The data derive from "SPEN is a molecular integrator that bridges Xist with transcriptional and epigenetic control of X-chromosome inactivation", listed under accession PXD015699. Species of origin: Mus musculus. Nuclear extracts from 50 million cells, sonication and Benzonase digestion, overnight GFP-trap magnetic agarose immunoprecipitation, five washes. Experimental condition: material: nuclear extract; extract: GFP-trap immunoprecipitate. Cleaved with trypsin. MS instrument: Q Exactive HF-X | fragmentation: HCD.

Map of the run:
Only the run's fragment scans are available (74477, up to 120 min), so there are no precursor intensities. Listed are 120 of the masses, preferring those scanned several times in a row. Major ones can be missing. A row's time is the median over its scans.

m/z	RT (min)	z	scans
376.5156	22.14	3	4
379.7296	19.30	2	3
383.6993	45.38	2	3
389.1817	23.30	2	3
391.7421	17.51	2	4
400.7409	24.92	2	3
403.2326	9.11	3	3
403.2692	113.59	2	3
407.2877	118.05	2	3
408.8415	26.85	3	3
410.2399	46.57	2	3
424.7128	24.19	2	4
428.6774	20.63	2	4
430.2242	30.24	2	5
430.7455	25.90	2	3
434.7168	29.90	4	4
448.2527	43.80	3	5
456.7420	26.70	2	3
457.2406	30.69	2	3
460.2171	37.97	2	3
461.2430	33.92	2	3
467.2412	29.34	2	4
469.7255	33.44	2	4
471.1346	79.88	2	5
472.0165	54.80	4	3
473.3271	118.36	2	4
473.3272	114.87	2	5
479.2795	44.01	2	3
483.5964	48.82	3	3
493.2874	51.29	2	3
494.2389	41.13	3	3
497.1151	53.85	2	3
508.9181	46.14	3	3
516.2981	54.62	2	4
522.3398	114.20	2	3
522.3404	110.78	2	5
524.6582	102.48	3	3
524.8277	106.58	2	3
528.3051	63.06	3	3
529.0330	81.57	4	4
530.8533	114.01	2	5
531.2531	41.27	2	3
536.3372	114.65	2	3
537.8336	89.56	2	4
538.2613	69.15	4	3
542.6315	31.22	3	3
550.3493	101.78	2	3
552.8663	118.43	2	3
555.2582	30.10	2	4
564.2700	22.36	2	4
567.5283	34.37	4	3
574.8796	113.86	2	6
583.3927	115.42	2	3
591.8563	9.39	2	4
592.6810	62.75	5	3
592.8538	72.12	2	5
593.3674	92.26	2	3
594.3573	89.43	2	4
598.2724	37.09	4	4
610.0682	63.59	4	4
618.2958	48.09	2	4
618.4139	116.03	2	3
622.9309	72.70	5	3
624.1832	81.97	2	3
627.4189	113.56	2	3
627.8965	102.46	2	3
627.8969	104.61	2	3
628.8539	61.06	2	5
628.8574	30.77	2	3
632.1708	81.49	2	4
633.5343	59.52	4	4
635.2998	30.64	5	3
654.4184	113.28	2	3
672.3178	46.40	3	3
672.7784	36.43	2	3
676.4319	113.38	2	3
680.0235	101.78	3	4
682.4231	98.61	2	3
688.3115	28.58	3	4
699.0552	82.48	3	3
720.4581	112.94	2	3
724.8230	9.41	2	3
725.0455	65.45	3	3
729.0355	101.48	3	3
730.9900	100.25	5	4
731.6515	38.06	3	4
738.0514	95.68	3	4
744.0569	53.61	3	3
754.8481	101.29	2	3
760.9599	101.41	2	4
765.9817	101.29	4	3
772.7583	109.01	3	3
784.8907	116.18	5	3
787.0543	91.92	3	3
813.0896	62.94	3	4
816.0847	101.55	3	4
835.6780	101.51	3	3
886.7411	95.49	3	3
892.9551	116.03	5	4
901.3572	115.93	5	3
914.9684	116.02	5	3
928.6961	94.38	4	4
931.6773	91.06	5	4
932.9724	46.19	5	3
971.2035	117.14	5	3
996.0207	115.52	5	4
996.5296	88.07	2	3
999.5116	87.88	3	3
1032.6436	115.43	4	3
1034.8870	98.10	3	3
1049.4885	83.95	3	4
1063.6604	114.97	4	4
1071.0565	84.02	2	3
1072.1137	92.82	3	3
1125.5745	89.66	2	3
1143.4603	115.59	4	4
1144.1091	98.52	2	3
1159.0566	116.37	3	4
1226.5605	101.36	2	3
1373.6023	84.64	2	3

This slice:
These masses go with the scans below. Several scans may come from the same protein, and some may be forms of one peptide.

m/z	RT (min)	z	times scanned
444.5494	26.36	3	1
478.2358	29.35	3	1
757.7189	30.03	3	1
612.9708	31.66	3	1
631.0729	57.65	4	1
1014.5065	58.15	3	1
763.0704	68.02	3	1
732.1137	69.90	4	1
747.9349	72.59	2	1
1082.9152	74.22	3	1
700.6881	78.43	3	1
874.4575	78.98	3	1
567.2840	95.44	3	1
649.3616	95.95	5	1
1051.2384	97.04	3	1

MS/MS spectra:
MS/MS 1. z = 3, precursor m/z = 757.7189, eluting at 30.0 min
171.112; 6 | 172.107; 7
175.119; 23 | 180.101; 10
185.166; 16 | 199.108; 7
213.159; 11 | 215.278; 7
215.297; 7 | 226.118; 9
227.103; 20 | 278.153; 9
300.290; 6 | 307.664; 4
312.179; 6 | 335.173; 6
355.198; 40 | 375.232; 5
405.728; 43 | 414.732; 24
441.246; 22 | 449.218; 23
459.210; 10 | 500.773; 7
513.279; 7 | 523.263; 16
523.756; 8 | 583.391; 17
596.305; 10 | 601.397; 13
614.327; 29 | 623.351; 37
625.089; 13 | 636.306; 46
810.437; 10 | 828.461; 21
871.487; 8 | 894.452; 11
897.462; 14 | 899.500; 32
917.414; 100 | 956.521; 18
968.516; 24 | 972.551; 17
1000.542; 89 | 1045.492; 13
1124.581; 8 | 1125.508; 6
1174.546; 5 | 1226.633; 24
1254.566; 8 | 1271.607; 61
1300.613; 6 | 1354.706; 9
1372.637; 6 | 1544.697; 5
Peaks accounted for: internal TP-CO = 171.11, internal TP = 199.11, internal PQ = 226.12, internal PE = 227.10, y2 = 278.15, b6++ = 307.66, y3 = 335.17, b7-H2O++ = 355.20, b8-H2O++ = 405.73, b8++ = 414.73, b9-H2O++ = 441.25, y4 = 449.22, y8++ = 459.21, b10++ = 500.77, b5 = 513.28, y9++ = 523.26, b6-H2O = 596.31, b6 = 614.33, y11++ = 636.31, b8-H2O = 810.44, b8 = 828.46, b9 = 899.50, y8 = 917.41, a10 = 972.55, b10 = 1000.54, y9 = 1045.49, y10 = 1174.55, b12 = 1226.63, y11-NH3 = 1254.57, y11 = 1271.61, y12 = 1372.64
Hits:
1. RAPSTTITATPEKPQQDNGMK | firm
Source protein: Protein cordon-bleu (Cobl, Q5NBX1)

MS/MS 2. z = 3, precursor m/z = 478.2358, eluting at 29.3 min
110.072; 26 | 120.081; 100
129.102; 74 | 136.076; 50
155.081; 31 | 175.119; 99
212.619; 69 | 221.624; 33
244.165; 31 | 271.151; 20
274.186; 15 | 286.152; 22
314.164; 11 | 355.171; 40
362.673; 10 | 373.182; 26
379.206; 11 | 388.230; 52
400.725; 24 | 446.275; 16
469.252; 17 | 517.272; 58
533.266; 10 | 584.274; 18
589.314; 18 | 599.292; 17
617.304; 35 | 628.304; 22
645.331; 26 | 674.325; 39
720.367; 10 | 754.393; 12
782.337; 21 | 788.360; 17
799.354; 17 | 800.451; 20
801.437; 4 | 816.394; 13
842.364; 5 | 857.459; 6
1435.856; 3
Peaks accounted for: imm F = 120.08, y1 = 175.12, y2 = 274.19, b2 = 286.15, y5-H2O++ = 314.16, b3-H2O = 355.17, b3 = 373.18, y3 = 388.23, y4 = 517.27, b5-H2O = 599.29, b5 = 617.30, y5-NH3 = 628.30, y5 = 645.33, b6 = 674.33, b7 = 788.36, y7 = 816.39
Hits:
1. ERSPFGNQENVR | firm
Source protein: Dedicator of cytokinesis protein 6 (Dock6, Q8VDR9)

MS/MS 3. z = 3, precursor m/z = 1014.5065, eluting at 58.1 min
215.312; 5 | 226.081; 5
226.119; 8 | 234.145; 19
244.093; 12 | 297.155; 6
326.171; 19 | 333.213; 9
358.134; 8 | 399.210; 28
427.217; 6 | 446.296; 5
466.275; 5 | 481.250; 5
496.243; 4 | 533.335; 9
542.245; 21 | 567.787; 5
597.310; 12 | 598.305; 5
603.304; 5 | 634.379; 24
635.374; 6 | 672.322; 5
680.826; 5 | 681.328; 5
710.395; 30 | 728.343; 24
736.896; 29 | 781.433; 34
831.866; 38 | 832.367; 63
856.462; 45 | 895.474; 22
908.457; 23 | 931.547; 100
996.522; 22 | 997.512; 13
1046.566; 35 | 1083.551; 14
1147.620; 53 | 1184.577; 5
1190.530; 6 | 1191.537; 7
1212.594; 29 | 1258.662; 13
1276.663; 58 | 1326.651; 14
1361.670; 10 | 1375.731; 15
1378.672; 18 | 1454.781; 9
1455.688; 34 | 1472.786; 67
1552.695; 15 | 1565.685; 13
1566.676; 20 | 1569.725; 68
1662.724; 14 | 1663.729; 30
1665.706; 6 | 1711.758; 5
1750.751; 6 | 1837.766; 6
Peaks accounted for: internal EN-H2O = 226.08, internal QP = 226.12, y2 = 234.15, internal EN = 244.09, internal PVE = 326.17, y3 = 333.21, internal NEN = 358.13, b3 = 399.21, internal PVET = 427.22, y4 = 446.30, y9++ = 466.28, internal PVETD = 542.25, b5 = 597.31, y6 = 634.38, b6 = 710.40, b13++ = 728.34, y14++ = 736.90, b7 = 781.43, b8 = 895.47, y9 = 931.55, b9 = 996.52, y10 = 1046.57, b10 = 1083.55, y11 = 1147.62, b11 = 1212.59, y12-H2O = 1258.66, y12 = 1276.66, b12 = 1326.65, y13 = 1375.73, y14-H2O = 1454.78, b13 = 1455.69, y14 = 1472.79, b14-NH3 = 1552.70, b14 = 1569.73
Hits:
1. RNQPTLANTSENENPVETDPTVTSLVSK | firm
Source protein: Protein cordon-bleu (Cobl, Q5NBX1)

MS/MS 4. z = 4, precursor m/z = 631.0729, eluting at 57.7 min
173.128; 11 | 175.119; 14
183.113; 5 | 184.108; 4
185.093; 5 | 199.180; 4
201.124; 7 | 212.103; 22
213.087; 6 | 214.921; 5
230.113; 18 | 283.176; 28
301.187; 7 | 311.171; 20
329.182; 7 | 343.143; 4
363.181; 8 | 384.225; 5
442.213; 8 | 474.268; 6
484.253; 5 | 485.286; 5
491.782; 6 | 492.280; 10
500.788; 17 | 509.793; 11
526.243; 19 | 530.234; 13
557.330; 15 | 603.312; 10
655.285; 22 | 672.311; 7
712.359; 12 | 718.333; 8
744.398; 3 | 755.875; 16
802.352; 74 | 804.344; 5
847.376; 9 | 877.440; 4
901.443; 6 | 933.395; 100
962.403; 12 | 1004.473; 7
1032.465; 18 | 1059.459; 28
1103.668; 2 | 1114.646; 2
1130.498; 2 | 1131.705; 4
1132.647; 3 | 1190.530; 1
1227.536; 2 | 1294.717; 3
Peaks accounted for: y1 = 175.12, y4 = 474.27, b9-H2O++ = 500.79, b9++ = 509.79, y9++ = 530.23, b10-H2O++ = 557.33, y5 = 603.31, y6 = 718.33, y7 = 847.38, y8 = 962.40, y9 = 1059.46, b10-NH3 = 1114.65, y10 = 1130.50, y11 = 1227.54, b11 = 1294.72
Hits:
1. QHRAPTLLTLYPAPDEDEAVER | good
Source protein: Dedicator of cytokinesis protein 6 (Dock6, Q8VDR9)
Likely also present: AGTVMFEYGMR, 2+, precursor 631.29. Ions: b3 = 230.11, b4 = 329.18, y3 = 363.18, y4 = 526.24, y5 = 655.29, y6 = 802.35, y7 = 933.40, y8 = 1032.47, y10 = 1190.53

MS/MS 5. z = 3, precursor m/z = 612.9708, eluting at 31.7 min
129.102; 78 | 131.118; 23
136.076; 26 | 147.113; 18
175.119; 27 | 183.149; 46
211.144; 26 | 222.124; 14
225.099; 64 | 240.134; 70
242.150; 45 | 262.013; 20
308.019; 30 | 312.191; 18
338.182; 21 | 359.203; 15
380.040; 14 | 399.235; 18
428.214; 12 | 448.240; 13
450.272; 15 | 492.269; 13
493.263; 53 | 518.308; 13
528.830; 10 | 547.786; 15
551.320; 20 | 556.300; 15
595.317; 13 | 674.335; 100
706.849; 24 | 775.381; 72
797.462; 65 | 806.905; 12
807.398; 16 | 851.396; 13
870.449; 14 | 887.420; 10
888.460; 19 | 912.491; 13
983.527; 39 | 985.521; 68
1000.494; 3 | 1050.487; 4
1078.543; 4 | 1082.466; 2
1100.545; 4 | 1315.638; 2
Peaks accounted for: y1 = 175.12, b2 = 225.10, b3 = 338.18, y4 = 518.31, y12++ = 706.85, y14++ = 806.91, y7 = 870.45, y9 = 1100.55, y11 = 1315.64
Hits:
1. SHLSPSQTEHSQPFVR | good
Source protein: Protein cordon-bleu (Cobl, Q5NBX1)

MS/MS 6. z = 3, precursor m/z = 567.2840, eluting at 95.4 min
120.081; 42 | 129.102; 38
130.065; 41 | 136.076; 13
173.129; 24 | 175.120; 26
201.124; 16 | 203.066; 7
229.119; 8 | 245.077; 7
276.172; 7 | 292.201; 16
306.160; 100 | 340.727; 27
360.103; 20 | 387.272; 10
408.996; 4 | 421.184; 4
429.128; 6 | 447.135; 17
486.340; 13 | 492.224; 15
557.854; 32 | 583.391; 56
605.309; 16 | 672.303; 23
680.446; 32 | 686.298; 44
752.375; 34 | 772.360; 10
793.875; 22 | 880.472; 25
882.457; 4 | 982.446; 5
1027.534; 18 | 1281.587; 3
Peaks accounted for: imm F = 120.08, a2 = 173.13, y1 = 175.12, b2 = 201.12, internal SD = 203.07, internal DL = 229.12, internal DE = 245.08, internal FK = 276.17, y2 = 306.16, internal DED = 360.10, y3 = 421.18, internal SDED = 447.14, y4 = 492.22, y5 = 605.31, y6 = 752.38, y13++ = 793.88, y7 = 880.47, y8 = 1027.53
Hits:
1. LSDEDLFKFLADMR | firm
Source protein: Dedicator of cytokinesis protein 6 (Dock6, Q8VDR9)

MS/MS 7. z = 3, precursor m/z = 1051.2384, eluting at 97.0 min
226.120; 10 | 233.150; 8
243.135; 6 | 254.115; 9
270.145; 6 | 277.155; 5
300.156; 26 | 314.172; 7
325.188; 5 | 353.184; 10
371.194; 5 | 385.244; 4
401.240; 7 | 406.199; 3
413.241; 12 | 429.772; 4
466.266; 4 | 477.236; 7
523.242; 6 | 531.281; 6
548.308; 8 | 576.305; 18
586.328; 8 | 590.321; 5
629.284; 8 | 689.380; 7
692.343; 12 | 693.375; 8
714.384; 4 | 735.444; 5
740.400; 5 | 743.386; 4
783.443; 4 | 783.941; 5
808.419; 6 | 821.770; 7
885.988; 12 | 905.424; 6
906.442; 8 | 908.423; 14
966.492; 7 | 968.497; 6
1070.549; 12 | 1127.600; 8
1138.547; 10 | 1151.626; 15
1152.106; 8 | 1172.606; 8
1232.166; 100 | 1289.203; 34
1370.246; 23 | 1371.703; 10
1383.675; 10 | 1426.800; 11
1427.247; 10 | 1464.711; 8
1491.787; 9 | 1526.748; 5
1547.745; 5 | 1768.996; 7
Peaks accounted for: internal PQ = 226.12, internal EL = 243.14, internal LY = 277.16, b3 = 300.16, internal AEL = 314.17, a4 = 385.24, internal ELY = 406.20, b4 = 413.24, internal AELY = 477.24, y10++ = 523.24, a5 = 548.31, b5 = 576.31, b6 = 689.38, y13++ = 692.34, y9 = 908.42, y20++ = 1070.55, y23++ = 1232.17, y25++ = 1370.25, y13 = 1383.68, y26++ = 1426.80, b16 = 1769.00
Hits:
1. VAELYLPLLSLARDTLPQLHGFAEGSGQR | good
Source protein: Dedicator of cytokinesis protein 6 (Dock6, Q8VDR9)

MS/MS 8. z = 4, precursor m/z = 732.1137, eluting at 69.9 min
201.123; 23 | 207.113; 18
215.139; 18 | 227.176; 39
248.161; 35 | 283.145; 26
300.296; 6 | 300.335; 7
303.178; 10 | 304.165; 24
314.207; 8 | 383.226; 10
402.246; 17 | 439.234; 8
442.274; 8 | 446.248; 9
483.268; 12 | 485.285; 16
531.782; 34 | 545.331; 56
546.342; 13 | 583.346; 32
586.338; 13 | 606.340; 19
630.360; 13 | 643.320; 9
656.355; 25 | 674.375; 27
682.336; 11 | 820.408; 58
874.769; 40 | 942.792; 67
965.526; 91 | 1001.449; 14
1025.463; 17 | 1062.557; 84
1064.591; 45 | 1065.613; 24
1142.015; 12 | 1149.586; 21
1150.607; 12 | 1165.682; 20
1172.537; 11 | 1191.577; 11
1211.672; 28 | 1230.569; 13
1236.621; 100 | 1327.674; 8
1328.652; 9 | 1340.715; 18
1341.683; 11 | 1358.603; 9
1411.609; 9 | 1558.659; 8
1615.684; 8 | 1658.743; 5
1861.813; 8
Peaks accounted for: internal SI = 201.12, internal IT = 215.14, y2 = 248.16, b3 = 304.17, y8++ = 483.27, y5 = 545.33, y10++ = 606.34, y6-H2O = 656.36, y6 = 674.38, y21+++ = 820.41, y22+++ = 874.77, y24+++ = 942.79, y8 = 965.53, y9 = 1064.59, y10 = 1211.67, b21-H2O++ = 1230.57, b12 = 1328.65, y11 = 1340.72, b16 = 1861.81
Hits:
1. VGFYGTRFGDLDEQEFVYKEPSITK | good
Source protein: Dedicator of cytokinesis protein 6 (Dock6, Q8VDR9)

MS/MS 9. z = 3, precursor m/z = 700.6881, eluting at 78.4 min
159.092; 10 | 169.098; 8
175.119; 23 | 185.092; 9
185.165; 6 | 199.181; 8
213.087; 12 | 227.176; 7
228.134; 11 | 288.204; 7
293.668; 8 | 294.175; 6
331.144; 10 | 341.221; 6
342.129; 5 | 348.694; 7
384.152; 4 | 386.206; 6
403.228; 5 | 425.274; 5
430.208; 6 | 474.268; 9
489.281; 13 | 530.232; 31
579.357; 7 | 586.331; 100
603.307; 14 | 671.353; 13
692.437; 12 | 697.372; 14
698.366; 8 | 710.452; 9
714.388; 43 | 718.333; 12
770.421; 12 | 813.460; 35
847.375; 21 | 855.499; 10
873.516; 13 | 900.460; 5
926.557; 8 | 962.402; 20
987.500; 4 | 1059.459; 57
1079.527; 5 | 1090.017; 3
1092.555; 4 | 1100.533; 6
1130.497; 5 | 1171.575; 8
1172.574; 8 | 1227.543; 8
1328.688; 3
Compared with scan 4, the neutral mass is about 421.22 Da lighter. Shared peaks include that scan's y5, y6, y7, y8, y9, y9++, y10 and y11. Shifted by that mass: scan 4's b11 to 873.52 (b8 here).
Peaks accounted for: b2 = 169.10, y1 = 175.12, internal PDE = 342.13, y3-NH3 = 386.21, y3 = 403.23, internal PTLL = 425.27, y4 = 474.27, y9++ = 530.23, b6-H2O = 579.36, y5 = 603.31, b7-H2O = 692.44, b7 = 710.45, y6 = 718.33, y7 = 847.38, b8-H2O = 855.50, b8 = 873.52, y8 = 962.40, y9 = 1059.46, y10 = 1130.50, y11 = 1227.54
Hits:
1. APTLLTLYPAPDEDEAVER | firm
Source protein: Dedicator of cytokinesis protein 6 (Dock6, Q8VDR9)

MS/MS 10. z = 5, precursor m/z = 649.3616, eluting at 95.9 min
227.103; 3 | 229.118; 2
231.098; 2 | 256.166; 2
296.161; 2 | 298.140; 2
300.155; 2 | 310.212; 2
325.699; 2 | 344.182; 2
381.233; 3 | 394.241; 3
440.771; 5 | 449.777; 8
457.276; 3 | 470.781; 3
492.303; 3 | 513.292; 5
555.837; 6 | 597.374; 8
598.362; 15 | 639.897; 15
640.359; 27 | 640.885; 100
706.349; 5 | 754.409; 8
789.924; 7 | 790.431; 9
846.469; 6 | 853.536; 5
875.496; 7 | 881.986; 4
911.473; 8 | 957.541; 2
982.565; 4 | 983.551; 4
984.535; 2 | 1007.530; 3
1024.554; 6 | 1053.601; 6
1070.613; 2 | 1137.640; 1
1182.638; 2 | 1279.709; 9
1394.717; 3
Peaks accounted for: internal ALA = 256.17, internal PEA = 298.14, internal ALD = 300.16, internal LTE = 344.18, y12++ = 640.36, y14++ = 754.41, y15++ = 789.92, y15++ isotope = 790.43, y16++ = 846.47, y17++ = 881.99, b8 = 911.47, y9 = 982.57, b9-NH3 = 1007.53, b9 = 1024.55, y10 = 1053.60, b10 = 1137.64, y11 = 1182.64, y12 = 1279.71, y13 = 1394.72
Hits:
1. QQHFLSGLLLTELALALDPEAEGASLLHKK | good
Source protein: Dedicator of cytokinesis protein 6 (Dock6, Q8VDR9)

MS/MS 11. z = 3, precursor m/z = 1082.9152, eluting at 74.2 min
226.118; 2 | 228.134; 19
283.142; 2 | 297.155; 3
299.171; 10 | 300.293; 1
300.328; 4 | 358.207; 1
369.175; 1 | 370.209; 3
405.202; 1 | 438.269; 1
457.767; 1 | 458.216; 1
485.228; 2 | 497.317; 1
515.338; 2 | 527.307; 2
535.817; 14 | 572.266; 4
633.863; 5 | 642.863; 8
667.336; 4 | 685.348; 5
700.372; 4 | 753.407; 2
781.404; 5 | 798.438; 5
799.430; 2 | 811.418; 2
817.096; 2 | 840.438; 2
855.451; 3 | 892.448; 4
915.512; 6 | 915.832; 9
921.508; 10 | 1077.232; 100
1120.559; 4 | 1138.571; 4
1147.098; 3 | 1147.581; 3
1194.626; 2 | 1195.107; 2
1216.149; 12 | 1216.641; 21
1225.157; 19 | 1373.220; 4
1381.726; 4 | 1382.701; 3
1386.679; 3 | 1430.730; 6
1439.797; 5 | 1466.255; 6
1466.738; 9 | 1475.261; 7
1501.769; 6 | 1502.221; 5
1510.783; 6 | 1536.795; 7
Peaks accounted for: b2 = 228.13, b3 = 299.17, internal AAPE = 369.18, b4 = 370.21, y7++ = 457.77, b5 = 485.23, y4 = 515.34, y8-NH3++ = 527.31, y8++ = 535.82, b6 = 572.27, y10-H2O++ = 633.86, y10++ = 642.86, b7-H2O = 667.34, b7 = 685.35, y11++ = 700.37, b8-NH3 = 781.40, b8 = 798.44, y14-NH3++ = 840.44, precursor-NH3+++ = 1077.23, y21-H2O++ = 1216.15, y21-NH3++ = 1216.64, y21++ = 1225.16, y24-NH3++ = 1373.22, y24++ = 1381.73, y11-NH3 = 1382.70, y25-NH3++ = 1430.73, y26-NH3++ = 1466.26, y27-NH3++ = 1501.77, y12-H2O = 1510.78, b28++ = 1536.80
Hits:
1. NLAADSLLPTLLEQAAPEDVDRRNEALRR | good
Source protein: Dedicator of cytokinesis protein 6 (Dock6, Q8VDR9)

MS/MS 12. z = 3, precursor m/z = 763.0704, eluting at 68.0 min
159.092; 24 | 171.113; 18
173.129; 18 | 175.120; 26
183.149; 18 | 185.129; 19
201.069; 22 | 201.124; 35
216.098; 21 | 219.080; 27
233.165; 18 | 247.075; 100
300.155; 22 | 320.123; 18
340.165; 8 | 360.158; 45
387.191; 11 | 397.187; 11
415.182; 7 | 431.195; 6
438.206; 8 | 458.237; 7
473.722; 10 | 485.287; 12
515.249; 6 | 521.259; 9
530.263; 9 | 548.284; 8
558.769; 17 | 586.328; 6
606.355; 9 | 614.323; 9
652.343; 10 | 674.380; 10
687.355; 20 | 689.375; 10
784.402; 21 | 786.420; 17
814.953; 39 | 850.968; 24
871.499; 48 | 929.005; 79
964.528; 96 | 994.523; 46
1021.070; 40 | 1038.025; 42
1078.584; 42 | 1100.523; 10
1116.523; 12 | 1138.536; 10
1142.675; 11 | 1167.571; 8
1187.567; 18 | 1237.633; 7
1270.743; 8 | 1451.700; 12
Peaks accounted for: internal LA = 185.13, a2 = 219.08, b2 = 247.08, internal DLA = 300.16, b3 = 360.16, y3-H2O = 387.19, internal DLAD = 415.18, b4 = 431.20, y5 = 674.38, y13++ = 814.95, y14++ = 871.50, y15++ = 929.01, y16++ = 964.53, y17++ = 1021.07, y18++ = 1078.58, y9 = 1142.68, y10 = 1270.74
Hits:
1. MDLADLTEQQKIVQRLEEK | firm
Source protein: Mitochondrial ribosome-associated GTPase 1 (Mtg1, Q8R2R6)

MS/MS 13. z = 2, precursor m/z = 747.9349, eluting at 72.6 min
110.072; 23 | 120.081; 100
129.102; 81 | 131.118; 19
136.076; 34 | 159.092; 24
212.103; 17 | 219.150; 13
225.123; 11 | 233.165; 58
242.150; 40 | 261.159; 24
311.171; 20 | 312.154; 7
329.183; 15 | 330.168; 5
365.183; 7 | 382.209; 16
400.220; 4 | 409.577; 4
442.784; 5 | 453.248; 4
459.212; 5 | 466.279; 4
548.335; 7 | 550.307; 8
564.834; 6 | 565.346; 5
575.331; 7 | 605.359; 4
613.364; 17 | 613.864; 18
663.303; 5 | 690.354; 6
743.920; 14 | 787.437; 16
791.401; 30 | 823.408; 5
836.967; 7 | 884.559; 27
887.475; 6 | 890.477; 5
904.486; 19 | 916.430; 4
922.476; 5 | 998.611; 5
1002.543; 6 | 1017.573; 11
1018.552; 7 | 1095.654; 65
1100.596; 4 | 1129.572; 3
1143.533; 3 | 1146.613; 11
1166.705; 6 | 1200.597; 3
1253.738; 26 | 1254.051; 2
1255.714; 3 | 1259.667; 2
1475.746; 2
Peaks accounted for: b2-NH3 = 225.12, b2 = 242.15, b3-H2O = 311.17, b3-NH3 = 312.15, b3 = 329.18, b4-H2O = 382.21, b4 = 400.22, y8++ = 442.78, y10++ = 548.34, y11-NH3++ = 575.33, b7-H2O = 690.35, b8-H2O = 791.40, y8 = 884.56, y9 = 998.61, y10 = 1095.65, y11 = 1166.71, y12 = 1253.74
Hits:
1. LQSAPNPTALLTLR | good
Source protein: Dedicator of cytokinesis protein 6 (Dock6, Q8VDR9)

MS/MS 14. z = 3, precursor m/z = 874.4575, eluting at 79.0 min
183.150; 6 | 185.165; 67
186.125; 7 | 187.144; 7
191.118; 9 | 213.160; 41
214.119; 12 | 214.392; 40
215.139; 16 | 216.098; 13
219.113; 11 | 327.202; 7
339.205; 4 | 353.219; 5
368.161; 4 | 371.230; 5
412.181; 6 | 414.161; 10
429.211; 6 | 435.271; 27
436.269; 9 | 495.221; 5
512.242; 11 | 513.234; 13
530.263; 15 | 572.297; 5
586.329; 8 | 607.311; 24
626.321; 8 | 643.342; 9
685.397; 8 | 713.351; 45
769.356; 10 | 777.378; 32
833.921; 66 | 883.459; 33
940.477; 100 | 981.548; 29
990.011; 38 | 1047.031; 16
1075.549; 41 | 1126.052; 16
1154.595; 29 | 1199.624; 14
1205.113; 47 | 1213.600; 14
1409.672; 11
Peaks accounted for: a2 = 185.17, internal NV-CO = 186.13, internal LT-CO = 187.14, b2 = 213.16, internal NV = 214.12, internal LT = 215.14, internal GTG = 216.10, internal NVI = 327.20, internal IQP = 339.21, b4-H2O = 353.22, b4 = 371.23, y3 = 435.27, y10++ = 607.31, b7-NH3 = 626.32, b7 = 643.34, y12++ = 713.35, y13++ = 777.38, y14++ = 833.92, y15++ = 883.46, y16++ = 940.48, y17++ = 990.01, y18++ = 1047.03, y19++ = 1075.55, y22++ = 1205.11, y10 = 1213.60
Hits:
1. VLTGTGNVNVIQPDYAMAARDFLR | firm
Source protein: Mitochondrial ribosome-associated GTPase 1 (Mtg1, Q8R2R6)

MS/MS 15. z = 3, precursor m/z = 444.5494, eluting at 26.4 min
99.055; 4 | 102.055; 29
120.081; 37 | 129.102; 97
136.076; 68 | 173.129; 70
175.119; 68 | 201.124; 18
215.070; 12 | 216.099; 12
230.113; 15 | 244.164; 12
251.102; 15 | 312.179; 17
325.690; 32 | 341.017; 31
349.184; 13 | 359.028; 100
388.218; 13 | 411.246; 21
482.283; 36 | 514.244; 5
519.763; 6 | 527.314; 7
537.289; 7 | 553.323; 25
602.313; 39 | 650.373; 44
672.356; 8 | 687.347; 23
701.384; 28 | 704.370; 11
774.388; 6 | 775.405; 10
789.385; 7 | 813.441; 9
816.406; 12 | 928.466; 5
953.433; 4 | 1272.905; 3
Peaks accounted for: imm Y = 136.08, y1 = 175.12, y2 = 312.18, y6++ = 325.69, y3 = 411.25, y4 = 482.28, y9-H2O++ = 519.76, y5 = 553.32, y6 = 650.37, y7 = 813.44, y8 = 928.47
Hits:
1. SSTQDYPAAVHR | firm
Source protein: Protein cordon-bleu (Cobl, Q5NBX1)

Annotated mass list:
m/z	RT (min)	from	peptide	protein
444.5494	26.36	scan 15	SSTQDYPAAVHR	Cobl
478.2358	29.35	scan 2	ERSPFGNQENVR	Dock6
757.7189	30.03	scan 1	RAPSTTITATPEKPQQDNGMK	Cobl
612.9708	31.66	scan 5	SHLSPSQTEHSQPFVR	Cobl
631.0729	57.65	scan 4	QHRAPTLLTLYPAPDEDEAVER	Dock6
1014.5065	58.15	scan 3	RNQPTLANTSENENPVETDPTVTSLVSK	Cobl
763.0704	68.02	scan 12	MDLADLTEQQKIVQRLEEK	Mtg1
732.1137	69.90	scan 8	VGFYGTRFGDLDEQEFVYKEPSITK	Dock6
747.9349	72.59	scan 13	LQSAPNPTALLTLR	Dock6
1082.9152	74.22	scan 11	NLAADSLLPTLLEQAAPEDVDRRNEALRR	Dock6
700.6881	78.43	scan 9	APTLLTLYPAPDEDEAVER	Dock6
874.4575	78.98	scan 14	VLTGTGNVNVIQPDYAMAARDFLR	Mtg1
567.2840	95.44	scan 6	LSDEDLFKFLADMR	Dock6
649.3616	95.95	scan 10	QQHFLSGLLLTELALALDPEAEGASLLHKK	Dock6
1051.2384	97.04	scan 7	VAELYLPLLSLARDTLPQLHGFAEGSGQR	Dock6

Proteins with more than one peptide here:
- Scans 1, 3, 5 and 15: 4 peptides of Protein cordon-bleu (Cobl, Q5NBX1). These scans cover residues 652-667, 685-712, 865-885 and 1037-1048 of its 1337 residues.
- Scans 2, 4, 6, 7, 8, 9, 10, 11 and 13: 9 peptides of Dedicator of cytokinesis protein 6 (Dock6, Q8VDR9). These scans cover residues 196-246, 465-478, 1061-1074, 1138-1167, 1194-1222, 1374-1385 and 1787-1811 of its 2080 residues.
- Scans 12 and 14: 2 peptides of Mitochondrial ribosome-associated GTPase 1 (Mtg1, Q8R2R6). These scans cover residues 84-102 and 283-306 of its 326 residues.